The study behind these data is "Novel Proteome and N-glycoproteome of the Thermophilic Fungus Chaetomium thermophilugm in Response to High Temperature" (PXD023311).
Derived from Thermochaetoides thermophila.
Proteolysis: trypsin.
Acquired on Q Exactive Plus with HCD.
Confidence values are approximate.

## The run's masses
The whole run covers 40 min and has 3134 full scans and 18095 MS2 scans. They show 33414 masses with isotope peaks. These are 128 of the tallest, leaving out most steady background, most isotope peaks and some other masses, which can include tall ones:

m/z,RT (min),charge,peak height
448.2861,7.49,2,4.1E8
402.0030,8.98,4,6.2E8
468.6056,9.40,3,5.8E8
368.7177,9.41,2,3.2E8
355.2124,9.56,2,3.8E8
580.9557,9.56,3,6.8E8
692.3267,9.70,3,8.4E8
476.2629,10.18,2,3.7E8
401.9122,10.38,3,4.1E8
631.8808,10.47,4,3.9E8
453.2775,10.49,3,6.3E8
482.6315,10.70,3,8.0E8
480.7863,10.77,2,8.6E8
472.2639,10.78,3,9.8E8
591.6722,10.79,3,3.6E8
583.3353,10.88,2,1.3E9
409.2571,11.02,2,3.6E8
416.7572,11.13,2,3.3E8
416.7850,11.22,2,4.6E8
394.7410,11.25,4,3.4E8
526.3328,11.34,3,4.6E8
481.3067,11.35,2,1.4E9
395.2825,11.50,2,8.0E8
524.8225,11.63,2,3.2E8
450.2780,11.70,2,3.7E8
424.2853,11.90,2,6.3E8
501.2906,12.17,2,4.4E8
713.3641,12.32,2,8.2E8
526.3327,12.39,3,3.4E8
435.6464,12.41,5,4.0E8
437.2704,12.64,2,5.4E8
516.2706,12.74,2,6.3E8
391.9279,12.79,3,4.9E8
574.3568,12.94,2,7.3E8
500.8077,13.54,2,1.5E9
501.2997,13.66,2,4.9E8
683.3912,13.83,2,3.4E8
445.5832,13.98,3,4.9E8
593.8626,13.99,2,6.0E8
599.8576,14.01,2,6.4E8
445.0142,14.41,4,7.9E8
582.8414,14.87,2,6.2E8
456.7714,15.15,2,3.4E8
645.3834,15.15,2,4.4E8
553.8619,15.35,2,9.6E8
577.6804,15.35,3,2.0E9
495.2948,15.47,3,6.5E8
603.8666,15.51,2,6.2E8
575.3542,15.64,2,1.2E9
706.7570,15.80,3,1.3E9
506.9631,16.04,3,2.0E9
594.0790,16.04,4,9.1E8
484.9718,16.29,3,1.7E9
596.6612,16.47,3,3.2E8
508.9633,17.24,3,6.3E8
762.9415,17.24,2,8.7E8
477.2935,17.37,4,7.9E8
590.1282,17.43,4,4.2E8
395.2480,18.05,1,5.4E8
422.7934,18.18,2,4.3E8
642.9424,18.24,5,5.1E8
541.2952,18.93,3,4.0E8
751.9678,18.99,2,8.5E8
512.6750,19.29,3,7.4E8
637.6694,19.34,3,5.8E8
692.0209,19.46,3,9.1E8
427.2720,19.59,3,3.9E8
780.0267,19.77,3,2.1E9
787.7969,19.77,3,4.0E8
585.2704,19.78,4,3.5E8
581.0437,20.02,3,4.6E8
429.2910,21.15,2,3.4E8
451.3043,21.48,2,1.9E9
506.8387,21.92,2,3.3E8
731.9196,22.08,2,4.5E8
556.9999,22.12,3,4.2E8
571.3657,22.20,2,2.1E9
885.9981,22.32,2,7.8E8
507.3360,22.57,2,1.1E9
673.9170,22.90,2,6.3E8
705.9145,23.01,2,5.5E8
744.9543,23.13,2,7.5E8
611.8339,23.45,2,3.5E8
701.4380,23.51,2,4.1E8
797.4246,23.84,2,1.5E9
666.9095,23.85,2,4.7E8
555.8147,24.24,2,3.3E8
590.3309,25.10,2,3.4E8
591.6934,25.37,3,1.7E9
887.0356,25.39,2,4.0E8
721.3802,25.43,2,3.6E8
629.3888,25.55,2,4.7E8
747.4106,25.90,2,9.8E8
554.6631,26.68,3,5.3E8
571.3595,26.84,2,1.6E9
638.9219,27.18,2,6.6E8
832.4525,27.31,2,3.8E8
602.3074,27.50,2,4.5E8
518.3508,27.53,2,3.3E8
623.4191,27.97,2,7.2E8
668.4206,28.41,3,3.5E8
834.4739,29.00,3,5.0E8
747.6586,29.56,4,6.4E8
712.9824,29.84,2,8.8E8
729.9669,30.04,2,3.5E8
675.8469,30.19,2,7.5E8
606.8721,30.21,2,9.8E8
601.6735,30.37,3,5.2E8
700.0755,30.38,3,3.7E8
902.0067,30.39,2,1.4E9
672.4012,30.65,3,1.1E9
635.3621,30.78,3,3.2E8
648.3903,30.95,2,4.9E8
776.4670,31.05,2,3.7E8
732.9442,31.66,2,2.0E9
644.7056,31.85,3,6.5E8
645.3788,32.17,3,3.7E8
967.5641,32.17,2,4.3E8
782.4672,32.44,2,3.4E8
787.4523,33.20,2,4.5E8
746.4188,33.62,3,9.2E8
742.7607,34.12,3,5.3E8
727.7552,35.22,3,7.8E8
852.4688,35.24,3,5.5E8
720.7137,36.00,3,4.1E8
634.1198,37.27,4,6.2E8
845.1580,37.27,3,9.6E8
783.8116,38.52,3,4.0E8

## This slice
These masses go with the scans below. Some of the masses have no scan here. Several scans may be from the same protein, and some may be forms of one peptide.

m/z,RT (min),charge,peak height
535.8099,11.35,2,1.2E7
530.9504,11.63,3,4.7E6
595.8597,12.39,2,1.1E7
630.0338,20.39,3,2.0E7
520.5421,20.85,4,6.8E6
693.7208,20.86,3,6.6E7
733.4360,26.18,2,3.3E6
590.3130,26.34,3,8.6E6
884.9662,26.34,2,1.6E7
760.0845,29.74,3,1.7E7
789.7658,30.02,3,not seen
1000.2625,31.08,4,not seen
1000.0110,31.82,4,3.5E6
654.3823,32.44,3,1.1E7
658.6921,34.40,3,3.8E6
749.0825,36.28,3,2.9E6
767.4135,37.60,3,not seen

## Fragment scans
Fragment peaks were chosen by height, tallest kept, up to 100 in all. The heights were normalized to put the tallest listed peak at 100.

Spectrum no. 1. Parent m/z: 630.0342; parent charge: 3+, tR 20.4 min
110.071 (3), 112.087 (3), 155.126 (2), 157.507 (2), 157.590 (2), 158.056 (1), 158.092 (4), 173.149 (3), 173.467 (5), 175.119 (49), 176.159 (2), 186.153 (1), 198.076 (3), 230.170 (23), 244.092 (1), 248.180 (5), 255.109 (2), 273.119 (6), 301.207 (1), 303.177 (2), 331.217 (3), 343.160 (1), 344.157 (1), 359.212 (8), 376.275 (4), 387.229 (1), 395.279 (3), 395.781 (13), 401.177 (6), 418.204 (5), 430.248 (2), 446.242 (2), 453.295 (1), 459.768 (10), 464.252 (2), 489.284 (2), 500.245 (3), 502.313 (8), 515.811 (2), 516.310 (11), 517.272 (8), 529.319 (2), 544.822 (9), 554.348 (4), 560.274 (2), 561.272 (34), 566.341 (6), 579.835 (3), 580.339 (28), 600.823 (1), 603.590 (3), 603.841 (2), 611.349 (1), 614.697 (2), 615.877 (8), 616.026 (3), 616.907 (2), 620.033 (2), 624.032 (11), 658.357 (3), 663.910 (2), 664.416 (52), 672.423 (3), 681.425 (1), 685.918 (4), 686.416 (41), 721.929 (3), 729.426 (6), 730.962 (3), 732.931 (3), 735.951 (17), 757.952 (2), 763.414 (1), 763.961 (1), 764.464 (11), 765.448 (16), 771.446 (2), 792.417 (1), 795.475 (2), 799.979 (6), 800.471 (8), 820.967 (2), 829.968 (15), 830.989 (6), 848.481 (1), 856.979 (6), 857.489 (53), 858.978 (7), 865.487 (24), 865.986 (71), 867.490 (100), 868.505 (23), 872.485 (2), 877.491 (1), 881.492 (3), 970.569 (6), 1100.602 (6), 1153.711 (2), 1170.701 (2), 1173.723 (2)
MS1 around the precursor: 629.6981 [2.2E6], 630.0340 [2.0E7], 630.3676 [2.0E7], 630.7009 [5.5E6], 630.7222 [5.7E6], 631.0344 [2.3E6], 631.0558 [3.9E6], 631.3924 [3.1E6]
Assignments:
y1 +R: 175.119
y4 +GAD: 418.204
y5 +V: 517.272
y7 +VI: 729.426
y9 +GA: 857.489
y10 +I: 970.569
y11(2+) +K(+229.16): 664.416
y12(2+) +D: 721.929
y13(2+) +S: 765.448
b1 +(+229.16)-E: 359.212
b2 +S: 446.242
b3 +D: 561.272
b4(2+) +K(+229.16): 459.768
b5(2+) +I: 516.310
b6(2+) +G: 544.822
b7(2+) +A: 580.339
b9(2+) +VI: 686.416
b10(2+) +V: 735.951
b11(2+) +G: 764.464
b12(2+) +A: 799.979
y1-17: 158.092
y2-17: 273.119
y3-17: 344.157
y4-17: 401.177
y5-17: 500.245
b13-18(2+): 848.481
a1: 331.217
precursor-18(3+): 624.032
GAD internal: 244.092
VGAD internal: 343.160
Imm-R-17: 112.087
cleaved tag: 230.170
Sequence: (+229.16)-ESDK(+229.16)IGAVIVGADR
How sure: almost certain, 99%
Could also be: none in contention
Protein: Methylthioribose-1-phosphate isomerase (MRI1, G0RXR7, Chaetomium thermophilum)

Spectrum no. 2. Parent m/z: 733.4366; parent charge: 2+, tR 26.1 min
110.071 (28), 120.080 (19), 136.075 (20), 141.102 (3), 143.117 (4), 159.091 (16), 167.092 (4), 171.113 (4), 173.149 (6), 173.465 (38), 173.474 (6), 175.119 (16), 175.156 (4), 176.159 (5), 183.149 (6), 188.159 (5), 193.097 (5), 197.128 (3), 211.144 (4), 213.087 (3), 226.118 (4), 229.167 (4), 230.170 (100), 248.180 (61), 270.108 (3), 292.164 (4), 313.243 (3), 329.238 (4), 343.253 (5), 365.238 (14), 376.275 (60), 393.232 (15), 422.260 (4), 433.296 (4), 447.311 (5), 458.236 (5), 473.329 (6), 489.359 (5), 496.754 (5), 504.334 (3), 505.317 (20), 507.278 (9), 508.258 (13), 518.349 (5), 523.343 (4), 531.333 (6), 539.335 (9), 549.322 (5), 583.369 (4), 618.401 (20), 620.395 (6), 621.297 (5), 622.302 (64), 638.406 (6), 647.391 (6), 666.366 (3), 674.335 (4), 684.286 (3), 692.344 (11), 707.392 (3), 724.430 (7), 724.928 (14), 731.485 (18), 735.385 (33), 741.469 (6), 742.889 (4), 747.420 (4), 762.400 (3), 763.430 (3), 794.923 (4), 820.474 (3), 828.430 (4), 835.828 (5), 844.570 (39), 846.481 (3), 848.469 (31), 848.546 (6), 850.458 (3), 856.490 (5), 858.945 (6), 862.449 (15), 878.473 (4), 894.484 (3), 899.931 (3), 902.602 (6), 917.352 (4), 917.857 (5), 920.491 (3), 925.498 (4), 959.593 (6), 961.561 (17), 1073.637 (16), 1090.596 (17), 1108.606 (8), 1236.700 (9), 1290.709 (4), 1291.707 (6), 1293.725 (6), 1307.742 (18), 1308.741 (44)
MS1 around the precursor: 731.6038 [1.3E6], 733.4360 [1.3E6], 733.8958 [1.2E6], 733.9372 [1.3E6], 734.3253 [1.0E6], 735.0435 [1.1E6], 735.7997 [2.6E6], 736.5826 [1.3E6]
Assignments:
y1 +K(+229.16): 376.275
y2 +E: 505.317
y3 +L: 618.401
y4 +L: 731.485
y5 +L: 844.570
y6 +D: 959.593
y7 +N: 1073.637
b1 +(+229.16)-Y: 393.232
b2 +N: 507.278
b3 +D: 622.302
b4 +L: 735.385
b5 +L: 848.469
b6 +L: 961.561
b7 +E: 1090.596
a1: 365.238
a4: 707.392
a5: 820.474
precursor-18(2+): 724.430
precursor-17(2+): 724.928
Imm-Y: 136.075
cleaved tag: 230.170
Sequence: (+229.16)-YNDLLLEK(+229.16)
How sure: almost certain, 99%
Could also be: none in contention
Protein: Mitochondrial fission 1 protein (CTHT_0030000, G0S8I4, Chaetomium thermophilum)

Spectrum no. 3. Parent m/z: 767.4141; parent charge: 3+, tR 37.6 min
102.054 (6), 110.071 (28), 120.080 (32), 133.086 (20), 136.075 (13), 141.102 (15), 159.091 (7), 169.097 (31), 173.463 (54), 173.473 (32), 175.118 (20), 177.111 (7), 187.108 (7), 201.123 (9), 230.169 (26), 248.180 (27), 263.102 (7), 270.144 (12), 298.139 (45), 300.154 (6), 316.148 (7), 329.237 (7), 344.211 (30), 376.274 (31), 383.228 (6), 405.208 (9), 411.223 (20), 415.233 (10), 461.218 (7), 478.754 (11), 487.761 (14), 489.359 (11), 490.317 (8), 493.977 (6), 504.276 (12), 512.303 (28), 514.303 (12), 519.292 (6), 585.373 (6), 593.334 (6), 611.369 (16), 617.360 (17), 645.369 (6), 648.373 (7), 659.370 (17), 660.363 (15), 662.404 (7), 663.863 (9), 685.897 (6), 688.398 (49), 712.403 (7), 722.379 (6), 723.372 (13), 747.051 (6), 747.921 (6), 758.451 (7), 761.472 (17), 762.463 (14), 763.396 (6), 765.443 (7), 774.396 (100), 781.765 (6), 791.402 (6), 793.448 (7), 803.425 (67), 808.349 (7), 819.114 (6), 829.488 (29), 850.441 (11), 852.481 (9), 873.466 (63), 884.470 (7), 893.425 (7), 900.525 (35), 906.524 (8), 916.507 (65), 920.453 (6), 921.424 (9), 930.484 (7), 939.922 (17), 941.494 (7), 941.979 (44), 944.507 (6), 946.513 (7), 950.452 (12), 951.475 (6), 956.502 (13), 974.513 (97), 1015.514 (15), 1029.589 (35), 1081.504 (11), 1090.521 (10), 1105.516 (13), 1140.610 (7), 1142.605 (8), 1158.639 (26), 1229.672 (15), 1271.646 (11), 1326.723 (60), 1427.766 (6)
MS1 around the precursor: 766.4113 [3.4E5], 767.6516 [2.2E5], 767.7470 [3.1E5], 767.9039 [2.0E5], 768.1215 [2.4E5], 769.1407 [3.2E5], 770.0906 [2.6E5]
Assignments:
y1 +R: 175.118
y3 +TE: 405.208
y4 +V: 504.276
y5 +I: 617.360
y6 +A: 688.398
y7 +D: 803.425
y8 +I: 916.507
y9 +L: 1029.589
y10 +E: 1158.639
y11 +A: 1229.672
y12 +P: 1326.723
y12(2+): 663.863
y13 +T: 1427.766
y17(2+): 930.484
b1 +(+229.16)-N: 344.211
b3 +PA: 512.303
b4 +F: 659.370
b5 +D: 774.396
b6 +V: 873.466
b7 +T: 974.513
b9 +PA: 1142.605
b10 +E: 1271.646
b7-18: 956.502
a7: 946.513
PA-28 internal: 141.102
PA internal: 169.097
VT internal: 201.123
FD internal: 263.102
TPA internal: 270.144
PAE internal: 298.139
IDA internal: 300.154
DVT internal: 316.148
PAEL internal: 411.223
Imm-E: 102.054
Imm-F: 120.080
cleaved tag: 230.169
Sequence: (+229.16)-NPAFDVTPAELIDAIVTER
How sure: almost certain, 99%
Could also be: none in contention
Protein: Methylthioribose-1-phosphate isomerase (MRI1, G0RXR7, Chaetomium thermophilum)

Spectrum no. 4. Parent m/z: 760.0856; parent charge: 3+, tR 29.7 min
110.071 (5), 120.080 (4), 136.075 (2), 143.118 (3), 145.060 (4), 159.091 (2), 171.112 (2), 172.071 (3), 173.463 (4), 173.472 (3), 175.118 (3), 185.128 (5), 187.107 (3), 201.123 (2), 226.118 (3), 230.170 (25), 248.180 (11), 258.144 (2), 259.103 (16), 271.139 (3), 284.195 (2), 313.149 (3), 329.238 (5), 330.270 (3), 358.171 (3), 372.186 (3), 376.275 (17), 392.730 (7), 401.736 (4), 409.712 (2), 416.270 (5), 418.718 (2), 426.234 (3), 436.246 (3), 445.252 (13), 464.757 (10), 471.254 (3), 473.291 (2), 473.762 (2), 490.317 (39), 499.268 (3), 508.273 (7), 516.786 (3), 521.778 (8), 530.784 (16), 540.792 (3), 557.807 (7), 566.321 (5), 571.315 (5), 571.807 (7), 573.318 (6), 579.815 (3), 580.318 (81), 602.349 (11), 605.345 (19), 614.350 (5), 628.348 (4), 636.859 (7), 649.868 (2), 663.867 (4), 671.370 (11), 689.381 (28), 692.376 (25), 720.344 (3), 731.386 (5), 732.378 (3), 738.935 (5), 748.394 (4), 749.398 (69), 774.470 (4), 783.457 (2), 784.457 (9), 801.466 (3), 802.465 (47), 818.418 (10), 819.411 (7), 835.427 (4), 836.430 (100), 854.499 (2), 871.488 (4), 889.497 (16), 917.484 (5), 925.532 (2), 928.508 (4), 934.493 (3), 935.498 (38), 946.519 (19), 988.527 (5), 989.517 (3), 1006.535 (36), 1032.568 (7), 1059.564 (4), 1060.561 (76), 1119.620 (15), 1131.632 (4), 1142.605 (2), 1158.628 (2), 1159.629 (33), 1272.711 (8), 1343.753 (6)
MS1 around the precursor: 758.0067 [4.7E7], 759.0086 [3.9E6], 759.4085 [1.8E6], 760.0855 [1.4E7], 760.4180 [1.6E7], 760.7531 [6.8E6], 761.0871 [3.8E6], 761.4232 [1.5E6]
Assignments:
y1 +K(+229.16): 376.275
y2 +N: 490.317
y3 +D: 605.345
y4 +S: 692.376
y5 +G: 749.398
y6 +S: 836.430
y6(2+): 418.718
y7 +V: 935.498
y8 +A: 1006.535
y9 +L: 1119.620
b1 +(+229.16)-V: 329.238
b2 +S: 416.270
b3 +W: 602.349
b4 +S: 689.381
b5 +L: 802.465
b6 +S: 889.497
b7 +G: 946.519
b8 +N: 1060.561
b9 +V: 1159.629
b10 +L: 1272.711
b11 +A: 1343.753
y2-17: 473.291
y5-18: 731.386
y5-17: 732.378
y6-18: 818.418
y6-17: 819.411
y6-18(2+): 409.712
y7-18: 917.484
y8-18: 988.527
y8-17: 989.517
b4-18: 671.370
b5-18: 784.457
b6-18: 871.488
b7-18: 928.508
b9-17: 1142.605
a5: 774.470
a8: 1032.568
a9: 1131.632
AV-28 internal: 143.118
SG internal: 145.060
AV internal: 171.112
GN internal: 172.071
LA internal: 185.128
VS internal: 187.107
SL internal: 201.123
LSG internal: 258.144
SGN internal: 259.103
GNV internal: 271.139
VLA internal: 284.195
SGNV internal: 358.171
LSGN internal: 372.186
Imm-W: 159.091
cleaved tag: 230.170
Sequence: (+229.16)-VSWSLSGNVLAVSGSDNK(+229.16)
How sure: almost certain, 99%
Could also be: none in contention
Protein: Protein transport protein SEC13 (SEC13, G0SA60, Chaetomium thermophilum)

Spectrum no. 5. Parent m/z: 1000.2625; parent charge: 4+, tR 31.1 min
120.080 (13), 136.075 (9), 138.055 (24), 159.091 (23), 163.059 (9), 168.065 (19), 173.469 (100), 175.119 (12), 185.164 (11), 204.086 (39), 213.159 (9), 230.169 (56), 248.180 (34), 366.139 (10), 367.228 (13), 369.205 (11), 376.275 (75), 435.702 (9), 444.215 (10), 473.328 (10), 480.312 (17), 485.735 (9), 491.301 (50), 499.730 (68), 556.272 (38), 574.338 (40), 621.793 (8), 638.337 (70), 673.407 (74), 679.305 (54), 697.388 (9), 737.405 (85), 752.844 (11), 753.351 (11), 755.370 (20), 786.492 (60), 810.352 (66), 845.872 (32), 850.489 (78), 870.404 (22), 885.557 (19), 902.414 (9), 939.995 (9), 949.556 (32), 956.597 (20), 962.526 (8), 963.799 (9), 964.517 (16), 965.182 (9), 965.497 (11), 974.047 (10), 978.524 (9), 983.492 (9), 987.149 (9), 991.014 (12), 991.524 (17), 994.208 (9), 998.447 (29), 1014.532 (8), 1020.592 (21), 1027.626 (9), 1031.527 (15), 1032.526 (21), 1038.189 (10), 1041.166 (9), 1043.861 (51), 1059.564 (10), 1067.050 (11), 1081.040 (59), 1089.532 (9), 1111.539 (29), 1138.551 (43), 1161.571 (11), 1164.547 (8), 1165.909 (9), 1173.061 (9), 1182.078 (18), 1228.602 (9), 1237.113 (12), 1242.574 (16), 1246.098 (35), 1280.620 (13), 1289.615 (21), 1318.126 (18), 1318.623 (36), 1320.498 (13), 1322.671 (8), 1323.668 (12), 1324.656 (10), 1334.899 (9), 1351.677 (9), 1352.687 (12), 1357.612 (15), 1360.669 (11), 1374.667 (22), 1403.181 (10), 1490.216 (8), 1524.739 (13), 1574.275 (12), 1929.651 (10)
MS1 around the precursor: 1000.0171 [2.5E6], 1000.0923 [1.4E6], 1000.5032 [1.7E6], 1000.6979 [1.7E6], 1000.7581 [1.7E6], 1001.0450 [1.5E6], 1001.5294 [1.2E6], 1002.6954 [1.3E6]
Assignments:
y1 +K(+229.16): 376.275
y2 +D: 491.301
y3 +M(+15.99): 638.337
y4 +V: 737.405
y4(2+): 369.205
y5 +I: 850.489
y6 +V: 949.556
y7 +A: 1020.592
b1 +(+229.16)-H: 367.228
b2 +I: 480.312
b4 +C(+57.02)D: 755.370
b5 +D: 870.404
b5(2+): 435.702
b6 +Q: 998.447
b6(2+): 499.730
b7 +L: 1111.539
b7(2+): 556.272
b8 +M: 1242.574
b8(2+): 621.793
b9 +D: 1357.612
b9(2+): 679.305
b10(2+) +F: 752.844
b11(2+) +D: 810.352
b12(2+) +A: 845.872
b13(2+) +L: 902.414
b14(2+) +K(+229.16): 1081.040
b15(2+) +D: 1138.551
b16(2+) +S: 1182.078
b17(2+) +Q: 1246.098
b18(2+) +S: 1289.615
b19(2+) +G: 1318.126
b20(2+) +L: 1374.667
b21(2+) +G: 1403.181
b24(2+) +TAA: 1524.739
b25(2+) +V: 1574.275
y3-64: 574.338
y4-64: 673.407
y5-64: 786.492
y6-64: 885.557
y7-64: 956.597
y8-64: 1027.626
b16-18(2+): 1173.061
b18-18(2+): 1280.620
VI-28 internal: 185.164
VI internal: 213.159
Imm-F: 120.080
cleaved tag: 230.169
b10(2+) M+1: 753.351
b19(2+) M+1: 1318.623
Sequence: (+229.16)-HIC(+57.02)DDQLMDFDALK(+229.16)DSQSGLGTAAVIVM(+15.99)DK(+229.16) isolated at M+1
How sure: almost certain, 99%
Could also be: none in contention
Protein: NADH dehydrogenase [ubiquinone] flavoprotein 1, mitochondrial (CTHT_0040970, G0SA46, Chaetomium thermophilum)

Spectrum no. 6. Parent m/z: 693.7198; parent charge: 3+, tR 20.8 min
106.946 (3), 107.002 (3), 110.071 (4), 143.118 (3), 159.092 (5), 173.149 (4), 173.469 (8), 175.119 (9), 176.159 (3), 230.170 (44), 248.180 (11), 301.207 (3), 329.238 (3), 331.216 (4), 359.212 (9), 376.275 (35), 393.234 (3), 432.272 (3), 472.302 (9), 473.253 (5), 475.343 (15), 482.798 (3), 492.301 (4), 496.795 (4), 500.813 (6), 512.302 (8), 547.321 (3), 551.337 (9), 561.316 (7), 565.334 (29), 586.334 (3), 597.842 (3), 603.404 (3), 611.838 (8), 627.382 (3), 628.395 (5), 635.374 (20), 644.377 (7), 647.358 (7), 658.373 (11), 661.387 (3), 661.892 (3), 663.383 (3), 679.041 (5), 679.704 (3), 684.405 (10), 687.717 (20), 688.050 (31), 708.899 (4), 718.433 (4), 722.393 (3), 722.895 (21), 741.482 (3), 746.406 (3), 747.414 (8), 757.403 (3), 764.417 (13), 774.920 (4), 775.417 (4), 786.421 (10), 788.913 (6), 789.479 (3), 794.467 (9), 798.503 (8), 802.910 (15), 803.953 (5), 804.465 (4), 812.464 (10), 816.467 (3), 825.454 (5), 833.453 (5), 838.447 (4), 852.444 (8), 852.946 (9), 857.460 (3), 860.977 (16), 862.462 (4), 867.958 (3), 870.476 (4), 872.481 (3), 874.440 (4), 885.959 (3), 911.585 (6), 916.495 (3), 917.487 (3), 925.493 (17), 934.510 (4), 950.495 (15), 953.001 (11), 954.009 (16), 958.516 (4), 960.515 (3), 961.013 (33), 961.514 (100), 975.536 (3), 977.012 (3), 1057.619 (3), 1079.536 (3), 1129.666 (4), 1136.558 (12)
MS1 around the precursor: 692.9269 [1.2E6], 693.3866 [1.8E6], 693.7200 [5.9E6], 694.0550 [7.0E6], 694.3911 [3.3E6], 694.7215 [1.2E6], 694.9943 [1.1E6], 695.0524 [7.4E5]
Assignments:
y1 +K(+229.16): 376.275
y2 +V: 475.343
y3 +C(+57.02): 635.374
y4 +E: 764.417
y5 +W: 950.495
y6 +E: 1079.536
y7 +G: 1136.558
y8(2+) +K(+229.16): 747.414
y9(2+) +L: 803.953
y10(2+) +N: 860.977
b1 +(+229.16)-E: 359.212
b2 +N: 473.253
b3 +L: 586.334
b4(2+) +K(+229.16): 472.302
b5(2+) +G: 500.813
b6 +E: 1129.666
b6(2+): 565.334
b7(2+) +W: 658.373
b8(2+) +E: 722.895
b9(2+) +C(+57.02): 802.910
b10(2+) +V: 852.444
y4-18: 746.406
b5-17(2+): 492.301
a1: 331.216
precursor-18(3+): 687.717
precursor-17(3+): 688.050
Imm-W: 159.092
cleaved tag: 230.170
b10(2+) M+1: 852.946
Sequence: (+229.16)-ENLK(+229.16)GEWEC(+57.02)VK(+229.16)
How sure: almost certain, 99%
Could also be: none in contention
Protein: Protein transport protein SEC13 (SEC13, G0SA60, Chaetomium thermophilum)

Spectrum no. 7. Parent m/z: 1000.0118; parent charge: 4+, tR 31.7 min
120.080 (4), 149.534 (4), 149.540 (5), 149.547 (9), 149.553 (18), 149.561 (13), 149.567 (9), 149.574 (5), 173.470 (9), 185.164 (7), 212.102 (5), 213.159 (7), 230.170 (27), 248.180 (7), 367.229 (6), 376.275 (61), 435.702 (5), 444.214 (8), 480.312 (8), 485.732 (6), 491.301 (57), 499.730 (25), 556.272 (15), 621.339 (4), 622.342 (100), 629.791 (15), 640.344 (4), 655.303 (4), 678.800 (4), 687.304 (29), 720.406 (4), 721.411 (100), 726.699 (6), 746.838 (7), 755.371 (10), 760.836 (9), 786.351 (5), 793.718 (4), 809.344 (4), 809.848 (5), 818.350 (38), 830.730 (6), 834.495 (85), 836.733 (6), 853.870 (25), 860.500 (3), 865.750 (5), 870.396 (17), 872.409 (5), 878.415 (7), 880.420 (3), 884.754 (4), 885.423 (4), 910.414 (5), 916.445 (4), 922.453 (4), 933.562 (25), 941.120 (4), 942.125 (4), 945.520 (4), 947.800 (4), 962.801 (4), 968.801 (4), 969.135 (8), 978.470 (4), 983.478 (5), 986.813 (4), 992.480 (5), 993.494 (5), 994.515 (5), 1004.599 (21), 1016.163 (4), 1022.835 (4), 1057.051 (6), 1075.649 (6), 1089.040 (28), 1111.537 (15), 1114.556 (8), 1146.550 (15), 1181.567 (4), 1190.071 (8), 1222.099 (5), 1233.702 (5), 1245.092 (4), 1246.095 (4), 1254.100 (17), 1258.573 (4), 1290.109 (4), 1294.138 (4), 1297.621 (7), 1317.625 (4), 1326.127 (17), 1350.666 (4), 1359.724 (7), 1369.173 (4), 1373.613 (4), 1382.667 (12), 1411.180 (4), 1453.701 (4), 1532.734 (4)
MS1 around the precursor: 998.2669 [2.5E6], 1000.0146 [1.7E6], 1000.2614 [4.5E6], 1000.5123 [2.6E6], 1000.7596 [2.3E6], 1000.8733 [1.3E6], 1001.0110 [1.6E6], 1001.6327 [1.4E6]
Assignments:
y1 +K(+229.16): 376.275
y2 +D: 491.301
y3 +M: 622.342
y4 +V: 721.411
y5 +I: 834.495
y6 +V: 933.562
y7 +A: 1004.599
y10 +GTA: 1233.702
b1 +(+229.16)-H: 367.229
b2 +I: 480.312
b3 +C(+57.02): 640.344
b4 +D: 755.371
b5 +D: 870.396
b5(2+): 435.702
b6(2+) +Q: 499.730
b7 +L: 1111.537
b7(2+): 556.272
b8 +M(+15.99): 1258.573
b8(2+): 629.791
b9(2+) +D: 687.304
b10(2+) +F: 760.836
b11(2+) +D: 818.350
b12(2+) +A: 853.870
b13(2+) +L: 910.414
b14(2+) +K(+229.16): 1089.040
b15(2+) +D: 1146.550
b16(2+) +S: 1190.071
b16(3+): 793.718
b17(2+) +Q: 1254.100
b18(2+) +S: 1297.621
b19(2+) +G: 1326.127
b20(2+) +L: 1382.667
b21(2+) +G: 1411.180
b21(3+): 941.120
b24(2+) +TAA: 1532.734
b11-18(2+): 809.344
b17-18(2+): 1245.092
VI-28 internal: 185.164
VI internal: 213.159
Imm-F: 120.080
cleaved tag: 230.170
b11-18(2+) M+1: 809.848
Sequence: (+229.16)-HIC(+57.02)DDQLM(+15.99)DFDALK(+229.16)DSQSGLGTAAVIVMDK(+229.16)
How sure: almost certain, 99%
Could also be: none in contention
Protein: NADH dehydrogenase [ubiquinone] flavoprotein 1, mitochondrial (CTHT_0040970, G0SA46, Chaetomium thermophilum)

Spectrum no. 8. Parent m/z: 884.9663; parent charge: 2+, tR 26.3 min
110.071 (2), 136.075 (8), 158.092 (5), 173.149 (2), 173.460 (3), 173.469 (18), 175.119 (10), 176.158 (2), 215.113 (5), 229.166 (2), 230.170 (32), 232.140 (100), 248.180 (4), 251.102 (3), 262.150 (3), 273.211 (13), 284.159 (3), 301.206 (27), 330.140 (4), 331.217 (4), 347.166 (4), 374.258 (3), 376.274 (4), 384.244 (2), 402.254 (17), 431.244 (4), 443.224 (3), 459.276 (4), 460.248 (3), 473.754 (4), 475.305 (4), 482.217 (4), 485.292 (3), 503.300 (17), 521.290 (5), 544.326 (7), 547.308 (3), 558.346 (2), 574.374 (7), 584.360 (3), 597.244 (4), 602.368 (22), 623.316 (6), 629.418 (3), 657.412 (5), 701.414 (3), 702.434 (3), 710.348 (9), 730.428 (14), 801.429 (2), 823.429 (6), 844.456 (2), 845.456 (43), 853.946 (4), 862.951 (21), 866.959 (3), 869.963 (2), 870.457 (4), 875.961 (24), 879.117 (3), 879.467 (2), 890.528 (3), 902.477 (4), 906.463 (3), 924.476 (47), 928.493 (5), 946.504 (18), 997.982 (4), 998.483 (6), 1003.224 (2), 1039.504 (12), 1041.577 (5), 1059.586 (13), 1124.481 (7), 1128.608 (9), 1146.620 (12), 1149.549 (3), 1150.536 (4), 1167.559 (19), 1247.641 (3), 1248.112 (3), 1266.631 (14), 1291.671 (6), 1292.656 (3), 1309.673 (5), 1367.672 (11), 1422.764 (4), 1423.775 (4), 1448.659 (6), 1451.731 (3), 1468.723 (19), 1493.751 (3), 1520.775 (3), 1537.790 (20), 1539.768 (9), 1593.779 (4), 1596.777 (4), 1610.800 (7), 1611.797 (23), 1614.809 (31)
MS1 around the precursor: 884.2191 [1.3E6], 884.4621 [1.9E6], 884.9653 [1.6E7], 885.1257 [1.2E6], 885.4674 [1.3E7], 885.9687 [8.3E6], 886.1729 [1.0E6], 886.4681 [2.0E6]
Assignments:
y1 +R: 175.119
y2 +G: 232.140
y3 +D: 347.166
y4 +I: 460.248
y5 +Y: 623.316
y6 +S: 710.348
y7 +I: 823.429
y8 +T: 924.476
y9 +D: 1039.504
y10 +Q: 1167.559
y11 +V: 1266.631
y12 +T: 1367.672
y13 +T: 1468.723
b1 +(+229.16)-A: 301.206
b2 +T: 402.254
b3 +T: 503.300
b4 +V: 602.368
b5 +Q: 730.428
b6 +D: 845.456
b7 +T: 946.504
b8 +I: 1059.586
b9 +S: 1146.620
b10 +Y: 1309.673
b11 +I: 1422.764
b12 +D: 1537.790
y1-17: 158.092
y2-17: 215.113
y3-17: 330.140
y4-17: 443.224
y8-18: 906.463
y10-18: 1149.549
y10-17: 1150.536
b2-18: 384.244
b3-18: 485.292
b4-18: 584.360
b7-18: 928.493
b8-18: 1041.577
b9-18: 1128.608
b10-18: 1291.671
b10-17: 1292.656
b12-17: 1520.775
a1: 273.211
a2: 374.258
a3: 475.305
a4: 574.374
a5: 702.434
precursor-18(2+): 875.961
SY internal: 251.102
Imm-Y: 136.075
cleaved tag: 230.170
b11 M+1: 1423.775
Sequence: (+229.16)-ATTVQDTISYIDGR
How sure: almost certain, 99%
Could also be: none in contention
Protein: Methylthioribose-1-phosphate isomerase (MRI1, G0RXR7, Chaetomium thermophilum)

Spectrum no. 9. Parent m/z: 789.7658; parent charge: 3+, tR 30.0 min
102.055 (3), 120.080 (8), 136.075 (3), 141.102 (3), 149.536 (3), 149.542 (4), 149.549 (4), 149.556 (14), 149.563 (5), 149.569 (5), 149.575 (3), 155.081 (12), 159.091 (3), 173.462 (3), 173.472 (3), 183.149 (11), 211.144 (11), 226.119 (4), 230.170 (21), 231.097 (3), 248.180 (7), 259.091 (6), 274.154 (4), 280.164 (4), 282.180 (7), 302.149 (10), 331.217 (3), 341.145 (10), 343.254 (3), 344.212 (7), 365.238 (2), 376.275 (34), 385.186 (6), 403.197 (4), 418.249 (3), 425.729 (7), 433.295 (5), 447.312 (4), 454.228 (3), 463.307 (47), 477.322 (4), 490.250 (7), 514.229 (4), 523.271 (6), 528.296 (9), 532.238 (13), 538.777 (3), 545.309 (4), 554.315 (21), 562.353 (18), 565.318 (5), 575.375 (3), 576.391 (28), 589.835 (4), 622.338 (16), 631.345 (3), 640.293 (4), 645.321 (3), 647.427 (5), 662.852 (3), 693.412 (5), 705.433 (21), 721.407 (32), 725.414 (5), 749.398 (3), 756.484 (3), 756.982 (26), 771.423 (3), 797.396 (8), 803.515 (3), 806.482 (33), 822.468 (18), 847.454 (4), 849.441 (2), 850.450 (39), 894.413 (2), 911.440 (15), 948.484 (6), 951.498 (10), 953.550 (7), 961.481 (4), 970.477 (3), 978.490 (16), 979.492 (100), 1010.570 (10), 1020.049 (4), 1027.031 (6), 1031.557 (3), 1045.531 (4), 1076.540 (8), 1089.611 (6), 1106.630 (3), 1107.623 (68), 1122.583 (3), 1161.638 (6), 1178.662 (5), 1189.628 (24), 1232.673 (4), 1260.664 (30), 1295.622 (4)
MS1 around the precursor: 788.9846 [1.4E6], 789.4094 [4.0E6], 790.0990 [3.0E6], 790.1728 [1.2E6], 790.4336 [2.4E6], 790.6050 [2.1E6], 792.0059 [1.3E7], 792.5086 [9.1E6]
Assignments:
y1 +K(+229.16): 376.275
y2 +S: 463.307
y3 +I: 576.391
y4 +E: 705.433
y5 +T: 806.482
y6 +F: 953.550
y7 +G: 1010.570
y8 +P: 1107.623
y8(2+): 554.315
y9 +A: 1178.662
y9(2+): 589.835
b1 +(+229.16)-T: 331.217
b2 +S: 418.249
b3 +F: 565.318
b4 +G: 622.338
b5 +V: 721.407
b6 +E: 850.450
b7 +Q(+0.98): 979.492
b8 +P: 1076.540
b9 +L: 1189.628
b10 +A: 1260.664
y4-18(2+): 344.212
y8-18: 1089.611
y8-18(2+): 545.309
y9-17: 1161.638
b7-18: 961.481
a5: 693.412
a7: 951.498
a10: 1232.673
PG internal: 155.081
PL-28 internal: 183.149
PL internal: 211.144
APG internal: 226.119
TE internal: 231.097
EQ(+0.98) internal: 259.091
PLA internal: 282.180
PGF internal: 302.149
PGFT internal: 403.197
PGFTE internal: 532.238
PGFTEI internal: 645.321
Imm-E: 102.055
Imm-F: 120.080
cleaved tag: 230.170
Sequence: (+229.16)-TSFGVEQ(+0.98)PLAPGFTEISK(+229.16)
How sure: almost certain, 99%
Could also be: none in contention
Protein: 60S ribosomal protein L13 (CTHT_0045000, G0S992, Chaetomium thermophilum)

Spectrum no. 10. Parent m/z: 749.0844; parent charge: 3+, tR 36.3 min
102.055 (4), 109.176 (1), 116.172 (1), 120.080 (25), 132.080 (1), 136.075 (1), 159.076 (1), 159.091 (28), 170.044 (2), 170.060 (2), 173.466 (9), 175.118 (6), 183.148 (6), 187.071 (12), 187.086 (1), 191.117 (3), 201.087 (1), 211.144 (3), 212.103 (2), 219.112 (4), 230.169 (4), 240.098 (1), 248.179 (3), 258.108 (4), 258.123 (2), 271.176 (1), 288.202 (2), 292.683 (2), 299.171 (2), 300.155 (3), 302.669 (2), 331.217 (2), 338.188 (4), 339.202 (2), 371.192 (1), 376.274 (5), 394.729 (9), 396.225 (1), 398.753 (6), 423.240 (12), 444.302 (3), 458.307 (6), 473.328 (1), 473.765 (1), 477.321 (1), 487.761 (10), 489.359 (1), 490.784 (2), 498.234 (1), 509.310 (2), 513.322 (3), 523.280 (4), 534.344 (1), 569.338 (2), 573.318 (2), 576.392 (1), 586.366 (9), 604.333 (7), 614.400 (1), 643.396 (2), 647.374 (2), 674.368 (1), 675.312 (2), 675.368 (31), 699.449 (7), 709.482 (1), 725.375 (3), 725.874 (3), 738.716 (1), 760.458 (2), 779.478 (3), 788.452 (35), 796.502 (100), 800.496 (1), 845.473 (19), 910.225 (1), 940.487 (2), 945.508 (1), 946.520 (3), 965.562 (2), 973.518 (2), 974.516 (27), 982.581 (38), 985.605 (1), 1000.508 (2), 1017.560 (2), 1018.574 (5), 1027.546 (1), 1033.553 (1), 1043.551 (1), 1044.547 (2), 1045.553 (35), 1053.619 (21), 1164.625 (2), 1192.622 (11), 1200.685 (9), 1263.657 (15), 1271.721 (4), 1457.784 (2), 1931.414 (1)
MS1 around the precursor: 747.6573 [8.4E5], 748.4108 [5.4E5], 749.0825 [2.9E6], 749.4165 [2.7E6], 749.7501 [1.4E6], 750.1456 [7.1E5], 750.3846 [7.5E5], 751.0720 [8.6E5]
Assignments:
y1 +R: 175.118
y2 +I: 288.202
y4 +GL: 458.307
y5 +Q: 586.366
y6 +I: 699.449
y7 +P: 796.502
y7(2+): 398.753
y8 +W: 982.581
y9 +A: 1053.619
y10 +F: 1200.685
y11 +A: 1271.721
y13 +GE: 1457.784
b1 +(+229.16)-T: 331.217
b2 +I: 444.302
b3 +C(+57.02): 604.333
b4 +A: 675.368
b5 +L: 788.452
b6 +G: 845.473
b7 +E: 974.516
b8 +A: 1045.553
b9 +F: 1192.622
b10 +A: 1263.657
y2-17: 271.176
y5-17: 569.338
y7-17: 779.478
y8-17: 965.562
b8-18: 1027.546
a4: 647.374
a5: 760.458
a7: 946.520
a8: 1017.560
a9: 1164.625
GE-28 internal: 159.076
PI-28 internal: 183.148
GE internal: 187.071
AF-28 internal: 191.117
EA internal: 201.087
PI internal: 211.144
AF internal: 219.112
GEA-18 internal: 240.098
GEA internal: 258.108
AW internal: 258.123
IQG internal: 299.171
LGE internal: 300.155
PIQ internal: 339.202
ALGE internal: 371.192
PIQG internal: 396.225
PIQGL internal: 509.310
Imm-E: 102.055
Imm-F: 120.080
Imm-W: 159.091
cleaved tag: 230.169
Sequence: (+229.16)-TIC(+57.02)ALGEAFAWPIQGLIR
How sure: almost certain, 99%
Could also be: none in contention
Protein: NADH dehydrogenase [ubiquinone] flavoprotein 1, mitochondrial (CTHT_0040970, G0SA46, Chaetomium thermophilum)

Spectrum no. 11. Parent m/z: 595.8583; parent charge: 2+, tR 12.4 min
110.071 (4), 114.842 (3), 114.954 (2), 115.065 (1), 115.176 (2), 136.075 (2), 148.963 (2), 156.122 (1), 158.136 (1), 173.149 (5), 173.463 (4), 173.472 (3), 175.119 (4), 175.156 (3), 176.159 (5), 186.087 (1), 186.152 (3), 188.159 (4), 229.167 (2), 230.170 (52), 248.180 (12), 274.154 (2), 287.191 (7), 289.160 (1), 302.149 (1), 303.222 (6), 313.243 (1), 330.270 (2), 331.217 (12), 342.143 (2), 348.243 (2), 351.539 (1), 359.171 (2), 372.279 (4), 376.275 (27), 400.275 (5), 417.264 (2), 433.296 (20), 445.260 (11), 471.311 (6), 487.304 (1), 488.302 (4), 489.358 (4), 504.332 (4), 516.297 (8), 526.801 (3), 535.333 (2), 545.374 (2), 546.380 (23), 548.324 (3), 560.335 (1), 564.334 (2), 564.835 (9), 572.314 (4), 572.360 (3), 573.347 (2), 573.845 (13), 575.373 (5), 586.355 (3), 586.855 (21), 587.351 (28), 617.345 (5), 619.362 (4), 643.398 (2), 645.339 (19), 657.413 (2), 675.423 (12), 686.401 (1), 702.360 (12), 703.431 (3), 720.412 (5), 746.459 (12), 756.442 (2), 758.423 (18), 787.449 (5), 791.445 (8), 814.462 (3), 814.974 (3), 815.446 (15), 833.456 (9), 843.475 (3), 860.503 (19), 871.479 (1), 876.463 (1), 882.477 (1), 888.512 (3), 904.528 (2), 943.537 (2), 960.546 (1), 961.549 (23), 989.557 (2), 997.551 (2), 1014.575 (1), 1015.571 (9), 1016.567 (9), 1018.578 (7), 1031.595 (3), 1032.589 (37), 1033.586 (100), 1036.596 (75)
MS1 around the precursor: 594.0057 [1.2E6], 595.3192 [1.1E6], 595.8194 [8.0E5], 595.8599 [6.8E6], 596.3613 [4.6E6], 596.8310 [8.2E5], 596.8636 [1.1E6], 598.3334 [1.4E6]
Assignments:
y1 +K(+229.16): 376.275
y2 +G: 433.296
y3 +D: 548.324
y4 +A: 619.362
y5 +T: 720.412
y6 +A: 791.445
y7 +I: 904.528
b1 +(+229.16)-G: 287.191
b2 +I: 400.275
b3 +A: 471.311
b4 +T: 572.360
b5 +A: 643.398
b6 +D: 758.423
b7 +G: 815.446
a2: 372.279
a7: 787.449
precursor-18(2+): 586.855
precursor-17(2+): 587.351
cleaved tag: 230.170
Sequence: (+229.16)-GIATADGK(+229.16)
How sure: highly likely, 95%
Could also be: none in contention
Protein: Saccharopine dehydrogenase NADP binding domain-containing protein (CTHT_0026100, G0S6A9, Chaetomium thermophilum)
Probable second peptide in the scan: (+229.16)-TNAEGLK(+229.16) [z=2] - b2 445.260, y2 489.358, b3 516.297, y3 546.380, b4 645.339, y4 675.423, b5 702.360, y5 746.459, y6 860.503

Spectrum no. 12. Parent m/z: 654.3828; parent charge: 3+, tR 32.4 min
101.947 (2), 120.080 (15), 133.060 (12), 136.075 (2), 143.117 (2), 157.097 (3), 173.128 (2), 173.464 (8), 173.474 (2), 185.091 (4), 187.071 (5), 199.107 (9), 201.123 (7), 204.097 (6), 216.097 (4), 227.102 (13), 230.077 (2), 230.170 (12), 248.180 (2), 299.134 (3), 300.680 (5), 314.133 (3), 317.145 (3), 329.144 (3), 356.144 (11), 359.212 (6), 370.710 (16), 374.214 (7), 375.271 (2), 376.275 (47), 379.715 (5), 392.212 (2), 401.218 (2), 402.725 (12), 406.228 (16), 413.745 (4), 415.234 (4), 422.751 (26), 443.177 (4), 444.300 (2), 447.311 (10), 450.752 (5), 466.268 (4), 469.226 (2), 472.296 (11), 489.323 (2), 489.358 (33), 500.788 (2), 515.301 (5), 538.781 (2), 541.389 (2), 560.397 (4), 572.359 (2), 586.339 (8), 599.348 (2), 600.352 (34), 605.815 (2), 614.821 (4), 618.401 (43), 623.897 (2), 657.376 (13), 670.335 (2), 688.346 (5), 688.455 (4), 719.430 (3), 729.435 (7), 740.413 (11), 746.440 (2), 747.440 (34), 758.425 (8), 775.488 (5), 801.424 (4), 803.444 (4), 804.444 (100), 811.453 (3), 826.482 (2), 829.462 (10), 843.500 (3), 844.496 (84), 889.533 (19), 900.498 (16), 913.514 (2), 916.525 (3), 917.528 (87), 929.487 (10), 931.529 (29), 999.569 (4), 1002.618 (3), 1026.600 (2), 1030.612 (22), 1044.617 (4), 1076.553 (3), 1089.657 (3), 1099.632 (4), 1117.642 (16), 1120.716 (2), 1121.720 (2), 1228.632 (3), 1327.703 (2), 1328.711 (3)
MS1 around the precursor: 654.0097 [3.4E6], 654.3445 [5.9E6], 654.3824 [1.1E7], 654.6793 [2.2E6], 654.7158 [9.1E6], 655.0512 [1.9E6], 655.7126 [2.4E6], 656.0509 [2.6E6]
Assignments:
y1 +K(+229.16): 376.275
y2 +I: 489.358
y3 +E: 618.401
y4 +E: 747.440
y5 +P: 844.496
y5(2+): 422.751
y6 +S: 931.529
y6(2+): 466.268
y7 +L: 1044.617
b1 +(+229.16)-E: 359.212
b2 +I: 472.296
b3 +Q: 600.352
b5 +FG: 804.444
b6 +L: 917.528
b7 +L: 1030.612
b8 +S: 1117.642
y4-18: 729.435
y5-18: 826.482
y5-18(2+): 413.745
y6-18: 913.514
y7-18: 1026.600
y9-17(2+): 599.348
b6-17: 900.498
b8-18: 1099.632
a2: 444.300
a3: 572.359
a6: 889.533
a7: 1002.618
SP-28 internal: 157.097
LS-28 internal: 173.128
SP internal: 185.091
PE-28 internal: 199.107
LS internal: 201.123
PE internal: 227.102
SPE internal: 314.133
PEE internal: 356.144
SPEE internal: 443.177
PEEI internal: 469.226
Imm-F: 120.080
cleaved tag: 230.170
Sequence: (+229.16)-EIQFGLLSPEEIK(+229.16)
How sure: almost certain, 99%
Could also be: none in contention
Protein: DNA-directed RNA polymerase subunit (CTHT_0058480, G0SCU7, Chaetomium thermophilum)

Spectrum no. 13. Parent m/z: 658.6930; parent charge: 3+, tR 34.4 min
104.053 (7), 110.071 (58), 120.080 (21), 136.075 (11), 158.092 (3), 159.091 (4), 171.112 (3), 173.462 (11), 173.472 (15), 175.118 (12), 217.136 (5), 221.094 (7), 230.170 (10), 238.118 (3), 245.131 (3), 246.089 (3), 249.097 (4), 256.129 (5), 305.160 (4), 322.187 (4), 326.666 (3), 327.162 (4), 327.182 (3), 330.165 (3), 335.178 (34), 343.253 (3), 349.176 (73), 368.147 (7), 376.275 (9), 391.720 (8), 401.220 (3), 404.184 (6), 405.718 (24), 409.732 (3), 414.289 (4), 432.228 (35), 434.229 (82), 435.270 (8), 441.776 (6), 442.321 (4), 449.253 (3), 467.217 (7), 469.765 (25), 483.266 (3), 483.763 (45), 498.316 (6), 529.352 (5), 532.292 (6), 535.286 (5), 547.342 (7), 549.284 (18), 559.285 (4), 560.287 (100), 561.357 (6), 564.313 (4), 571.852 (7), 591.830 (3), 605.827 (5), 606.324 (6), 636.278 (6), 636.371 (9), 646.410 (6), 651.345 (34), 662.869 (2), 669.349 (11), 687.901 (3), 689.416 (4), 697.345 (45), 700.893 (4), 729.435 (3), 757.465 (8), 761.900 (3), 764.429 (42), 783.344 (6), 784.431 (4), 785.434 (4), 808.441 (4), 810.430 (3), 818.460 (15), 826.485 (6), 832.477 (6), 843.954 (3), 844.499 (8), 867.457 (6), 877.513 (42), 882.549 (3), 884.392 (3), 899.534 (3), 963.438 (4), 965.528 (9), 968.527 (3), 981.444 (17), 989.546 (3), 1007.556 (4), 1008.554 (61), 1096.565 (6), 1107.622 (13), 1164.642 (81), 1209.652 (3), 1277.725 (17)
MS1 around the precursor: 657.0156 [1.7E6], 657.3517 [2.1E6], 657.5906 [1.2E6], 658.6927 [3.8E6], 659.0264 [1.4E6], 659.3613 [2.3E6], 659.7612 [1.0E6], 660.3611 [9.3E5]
Assignments:
y1 +R: 175.118
y2 +F: 322.187
y3 +I: 435.270
y4 +E: 564.313
y5 +S: 651.345
y6 +L: 764.429
y7 +L: 877.513
y8 +M: 1008.554
y9 +V: 1107.622
y10 +G: 1164.642
y11 +L: 1277.725
b2 +(+229.16)-SD: 432.228
b3 +Q: 560.287
b4 +H: 697.345
b4(2+): 349.176
b5 +L: 810.430
b5(2+): 405.718
b6 +G: 867.457
b6(2+): 434.229
b7(2+) +V: 483.763
b8(2+) +M: 549.284
b9(2+) +L: 605.827
y1-17: 158.092
y2-17: 305.160
a3: 532.292
a4: 669.349
LG internal: 171.112
ML-28 internal: 217.136
ML internal: 245.131
LSE internal: 330.165
LGVM internal: 401.220
Imm-M: 104.053
Imm-H: 110.071
Imm-F: 120.080
cleaved tag: 230.170
b9(2+) M+1: 606.324
Sequence: (+229.16)-SDQHLGVMLLSEIFR
How sure: almost certain, 99%
Could also be: none in contention
Protein: Mitochondrial fission 1 protein (CTHT_0030000, G0S8I4, Chaetomium thermophilum)

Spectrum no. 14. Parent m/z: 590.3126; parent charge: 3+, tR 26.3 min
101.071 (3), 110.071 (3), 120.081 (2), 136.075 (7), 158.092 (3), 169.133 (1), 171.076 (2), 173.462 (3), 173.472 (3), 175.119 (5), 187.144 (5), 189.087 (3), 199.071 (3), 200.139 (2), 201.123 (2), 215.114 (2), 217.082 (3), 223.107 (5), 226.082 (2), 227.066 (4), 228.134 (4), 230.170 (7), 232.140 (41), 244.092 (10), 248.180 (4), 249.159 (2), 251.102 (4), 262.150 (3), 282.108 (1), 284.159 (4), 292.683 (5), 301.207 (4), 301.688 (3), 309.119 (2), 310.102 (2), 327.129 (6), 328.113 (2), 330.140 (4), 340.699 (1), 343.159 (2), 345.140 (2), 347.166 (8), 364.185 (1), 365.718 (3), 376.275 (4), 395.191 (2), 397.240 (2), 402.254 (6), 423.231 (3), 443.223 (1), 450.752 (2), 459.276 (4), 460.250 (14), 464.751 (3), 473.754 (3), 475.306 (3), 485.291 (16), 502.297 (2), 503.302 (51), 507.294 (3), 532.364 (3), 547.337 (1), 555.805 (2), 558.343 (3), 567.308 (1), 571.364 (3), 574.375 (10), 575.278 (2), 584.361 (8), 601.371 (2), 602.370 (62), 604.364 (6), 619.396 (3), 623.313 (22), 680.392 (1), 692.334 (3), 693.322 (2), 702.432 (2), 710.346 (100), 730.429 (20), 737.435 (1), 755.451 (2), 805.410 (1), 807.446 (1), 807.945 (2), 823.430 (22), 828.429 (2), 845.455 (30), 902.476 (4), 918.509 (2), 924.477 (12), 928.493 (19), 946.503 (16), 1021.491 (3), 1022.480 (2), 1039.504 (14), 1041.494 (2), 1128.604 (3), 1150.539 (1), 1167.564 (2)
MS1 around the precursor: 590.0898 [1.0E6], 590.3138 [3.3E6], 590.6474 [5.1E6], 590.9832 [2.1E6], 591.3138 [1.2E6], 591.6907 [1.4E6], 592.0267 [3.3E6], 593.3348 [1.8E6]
Same neutral mass as scan 8, in a different charge state and at about the same time. Recurring here: scan 8's y3, y4, y5, y6, y7, y8, y9 and y10.
Assignments:
y1 +R: 175.119
y2 +G: 232.140
y3 +D: 347.166
y4 +I: 460.250
y5 +Y: 623.313
y6 +S: 710.346
y7 +I: 823.430
y8 +T: 924.477
y9 +D: 1039.504
y10 +Q: 1167.564
b1 +(+229.16)-A: 301.207
b2 +T: 402.254
b3 +T: 503.302
b4 +V: 602.370
b5 +Q: 730.429
b6 +D: 845.455
b7 +T: 946.503
y1-17: 158.092
y2-17: 215.114
y3-17: 330.140
y4-17: 443.223
y6-18: 692.334
y6-17: 693.322
y9-18: 1021.491
y9-17: 1022.480
y10-17: 1150.539
y10-18(2+): 575.278
b3-18: 485.291
b4-18: 584.361
b6-17: 828.429
b7-18: 928.493
b9-18: 1128.604
a3: 475.306
a4: 574.375
a5: 702.432
a7: 918.509
DT-28 internal: 189.087
DT-18 internal: 199.071
VQ-28 internal: 200.139
TV internal: 201.123
DT internal: 217.082
SY-28 internal: 223.107
VQ internal: 228.134
QD internal: 244.092
SY internal: 251.102
QDT-18 internal: 327.129
VQD internal: 343.159
QDT internal: 345.140
ISY internal: 364.185
Imm-Q: 101.071
Imm-Y: 136.075
cleaved tag: 230.170
Sequence: (+229.16)-ATTVQDTISYIDGR
How sure: almost certain, 99%
Could also be: none in contention
Protein: Methylthioribose-1-phosphate isomerase (MRI1, G0RXR7, Chaetomium thermophilum)

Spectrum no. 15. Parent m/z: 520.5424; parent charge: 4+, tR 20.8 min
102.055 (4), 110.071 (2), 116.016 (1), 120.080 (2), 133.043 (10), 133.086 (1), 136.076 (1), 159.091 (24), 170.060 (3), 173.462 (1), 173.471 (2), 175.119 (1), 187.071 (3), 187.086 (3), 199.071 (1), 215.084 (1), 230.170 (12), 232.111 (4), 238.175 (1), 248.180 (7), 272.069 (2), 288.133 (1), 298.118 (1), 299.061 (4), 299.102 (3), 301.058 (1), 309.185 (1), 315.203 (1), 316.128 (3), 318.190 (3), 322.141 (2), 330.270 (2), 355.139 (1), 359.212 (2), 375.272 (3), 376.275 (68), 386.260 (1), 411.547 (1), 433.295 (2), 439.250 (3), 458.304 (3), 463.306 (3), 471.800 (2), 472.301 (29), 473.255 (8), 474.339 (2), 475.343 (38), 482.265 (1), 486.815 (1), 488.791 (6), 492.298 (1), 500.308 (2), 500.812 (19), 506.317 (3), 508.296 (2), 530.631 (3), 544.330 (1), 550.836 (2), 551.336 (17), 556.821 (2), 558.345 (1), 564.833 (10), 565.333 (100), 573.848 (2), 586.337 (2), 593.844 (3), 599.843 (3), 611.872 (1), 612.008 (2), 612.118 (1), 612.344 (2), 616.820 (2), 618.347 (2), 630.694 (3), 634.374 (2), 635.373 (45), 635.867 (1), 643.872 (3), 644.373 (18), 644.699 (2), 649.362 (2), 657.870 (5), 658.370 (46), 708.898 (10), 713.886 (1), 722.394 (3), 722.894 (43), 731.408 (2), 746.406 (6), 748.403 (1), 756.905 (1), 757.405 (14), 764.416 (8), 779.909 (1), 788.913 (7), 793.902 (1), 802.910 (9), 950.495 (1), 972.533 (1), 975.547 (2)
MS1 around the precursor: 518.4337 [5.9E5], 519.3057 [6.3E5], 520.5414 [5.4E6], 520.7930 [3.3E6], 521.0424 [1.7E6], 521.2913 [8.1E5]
The same neutral mass as scan 6, in a different charge state and at about the same time. Recurring here: scan 6's b7(2+), b8(2+), b9(2+), y1, y2, y3, y4 and y5.
Assignments:
y1 +K(+229.16): 376.275
y2 +V: 475.343
y2(2+): 238.175
y3 +C(+57.02): 635.373
y3(2+): 318.190
y4 +E: 764.416
y5 +W: 950.495
b1 +(+229.16)-E: 359.212
b2 +N: 473.255
b3 +L: 586.337
b4(2+) +K(+229.16): 472.301
b5(2+) +G: 500.812
b6(2+) +E: 565.333
b7(2+) +W: 658.370
b8(2+) +E: 722.894
b9(2+) +C(+57.02): 802.910
y3-17: 618.347
y4-18: 746.406
b5-17(2+): 492.298
b6-17(2+): 556.821
b7-18(2+): 649.362
b8-18(2+): 713.886
b9-18(2+): 793.902
a3: 558.345
GE internal: 187.071
EW-28 internal: 288.133
EW-18 internal: 298.118
EW internal: 316.128
K(+229.16)GE internal: 544.330
Imm-E: 102.055
Imm-C(cam): 133.043
Imm-W: 159.091
cleaved tag: 230.170
Sequence: (+229.16)-ENLK(+229.16)GEWEC(+57.02)VK(+229.16)
How sure: almost certain, 99%
Could also be: none in contention
Protein: Protein transport protein SEC13 (SEC13, G0SA60, Chaetomium thermophilum)

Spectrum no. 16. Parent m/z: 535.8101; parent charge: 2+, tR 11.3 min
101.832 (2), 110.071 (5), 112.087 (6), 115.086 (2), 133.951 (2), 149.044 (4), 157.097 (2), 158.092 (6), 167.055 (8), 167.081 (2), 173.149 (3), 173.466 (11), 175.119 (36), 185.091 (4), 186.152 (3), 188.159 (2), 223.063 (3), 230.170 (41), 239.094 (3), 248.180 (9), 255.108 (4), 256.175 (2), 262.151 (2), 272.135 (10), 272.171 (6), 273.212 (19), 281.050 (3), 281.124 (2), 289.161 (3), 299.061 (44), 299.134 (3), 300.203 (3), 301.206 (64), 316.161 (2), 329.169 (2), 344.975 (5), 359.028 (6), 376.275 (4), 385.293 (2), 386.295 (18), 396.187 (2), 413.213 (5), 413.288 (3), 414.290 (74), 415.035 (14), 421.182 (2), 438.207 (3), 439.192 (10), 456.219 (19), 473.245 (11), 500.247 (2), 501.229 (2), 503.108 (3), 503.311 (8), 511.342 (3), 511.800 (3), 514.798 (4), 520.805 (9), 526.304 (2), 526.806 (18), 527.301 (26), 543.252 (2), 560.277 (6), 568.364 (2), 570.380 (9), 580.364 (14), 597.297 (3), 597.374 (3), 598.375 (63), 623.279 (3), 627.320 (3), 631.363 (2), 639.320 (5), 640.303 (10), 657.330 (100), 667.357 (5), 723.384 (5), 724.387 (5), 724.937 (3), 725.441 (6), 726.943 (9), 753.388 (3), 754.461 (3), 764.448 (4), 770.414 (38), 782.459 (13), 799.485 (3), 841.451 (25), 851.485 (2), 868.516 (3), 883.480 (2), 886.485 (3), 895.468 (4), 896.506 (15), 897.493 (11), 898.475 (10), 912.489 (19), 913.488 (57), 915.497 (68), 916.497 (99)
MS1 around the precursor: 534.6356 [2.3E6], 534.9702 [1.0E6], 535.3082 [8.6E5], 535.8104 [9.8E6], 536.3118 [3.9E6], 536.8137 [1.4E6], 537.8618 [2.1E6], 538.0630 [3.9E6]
Assignments:
y1 +R: 175.119
y2 +N: 289.161
y4 +PS: 473.245
y5 +S: 560.277
y6 +P: 657.330
y6(2+): 329.169
y7 +L: 770.414
b1 +(+229.16)-A: 301.206
b2 +L: 414.290
b3 +P: 511.342
b4 +S: 598.375
b6 +PS: 782.459
b7 +N: 896.506
y1-17: 158.092
y2-17: 272.135
y4-17: 456.219
y5-17: 543.252
y6-18: 639.320
y6-17: 640.303
y7-17: 753.388
b4-18: 580.364
b6-18: 764.448
a1: 273.212
a2: 386.295
a4: 570.380
a6: 754.461
precursor-18(2+): 526.806
precursor-17(2+): 527.301
PS-28 internal: 157.097
PS-18 internal: 167.081
PS internal: 185.091
PSN-18 internal: 281.124
PSN internal: 299.134
Imm-R-17: 112.087
cleaved tag: 230.170
Sequence: (+229.16)-ALPSPSNR
How sure: almost certain, 99%
Could also be: none in contention
Protein: GAF domain-containing protein (CTHT_0052430, G0SDN7, Chaetomium thermophilum)

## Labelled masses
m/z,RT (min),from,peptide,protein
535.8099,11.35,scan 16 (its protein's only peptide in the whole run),(+229.16)-ALPSPSNR,GAF domain-containing protein (G0SDN7) (rests on one peptide)
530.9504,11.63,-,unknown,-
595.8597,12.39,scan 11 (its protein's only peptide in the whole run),(+229.16)-GIATADGK(+229.16),Saccharopine dehydrogenase NADP binding domain-containing protein (G0S6A9) (rests on one peptide)
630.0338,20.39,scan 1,(+229.16)-ESDK(+229.16)IGAVIVGADR,MRI1
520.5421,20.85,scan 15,(+229.16)-ENLK(+229.16)GEWEC(+57.02)VK(+229.16),SEC13
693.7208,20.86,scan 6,(+229.16)-ENLK(+229.16)GEWEC(+57.02)VK(+229.16),SEC13
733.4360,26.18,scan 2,(+229.16)-YNDLLLEK(+229.16),Mitochondrial fission 1 protein (G0S8I4)
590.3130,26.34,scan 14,(+229.16)-ATTVQDTISYIDGR,MRI1
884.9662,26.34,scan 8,(+229.16)-ATTVQDTISYIDGR,MRI1
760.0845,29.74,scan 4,(+229.16)-VSWSLSGNVLAVSGSDNK(+229.16),SEC13
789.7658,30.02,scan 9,(+229.16)-TSFGVEQ(+0.98)PLAPGFTEISK(+229.16),60S ribosomal protein L13 (G0S992)
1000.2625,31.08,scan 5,(+229.16)-HIC(+57.02)DDQLMDFDALK(+229.16)DSQSGLGTAAVIVM(+15.99)DK(+229.16) isolated at M+1,"NADH dehydrogenase [ubiquinone] flavoprotein 1, mitochondrial (G0SA46)"
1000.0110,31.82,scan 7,(+229.16)-HIC(+57.02)DDQLM(+15.99)DFDALK(+229.16)DSQSGLGTAAVIVMDK(+229.16),"NADH dehydrogenase [ubiquinone] flavoprotein 1, mitochondrial (G0SA46)"
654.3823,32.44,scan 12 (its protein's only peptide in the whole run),(+229.16)-EIQFGLLSPEEIK(+229.16),DNA-directed RNA polymerase subunit (G0SCU7) (rests on one peptide)
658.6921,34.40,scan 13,(+229.16)-SDQHLGVMLLSEIFR,Mitochondrial fission 1 protein (G0S8I4)
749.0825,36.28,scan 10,(+229.16)-TIC(+57.02)ALGEAFAWPIQGLIR,"NADH dehydrogenase [ubiquinone] flavoprotein 1, mitochondrial (G0SA46)"
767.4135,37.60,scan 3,(+229.16)-NPAFDVTPAELIDAIVTER,MRI1

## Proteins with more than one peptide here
- Scans 1, 3, 8 and 14: 3 peptides of Methylthioribose-1-phosphate isomerase (MRI1, G0RXR7, Chaetomium thermophilum). These scans cover residues 71-84, 239-252 and 341-359 of its 382 residues.
- Scans 2 and 13: 2 peptides of Mitochondrial fission 1 protein (CTHT_0030000, G0S8I4, Chaetomium thermophilum). These scans cover residues 52-66 and 95-102 of its 153 residues.
- Scans 4, 6 and 15: 2 peptides of Protein transport protein SEC13 (SEC13, G0SA60, Chaetomium thermophilum). These scans cover residues 271-288 and 294-304 of its 308 residues.
- Scans 5, 7 and 10: 2 peptides of NADH dehydrogenase [ubiquinone] flavoprotein 1, mitochondrial (CTHT_0040970, G0SA46, Chaetomium thermophilum). These scans cover residues 356-385 and 449-466 of its 507 residues.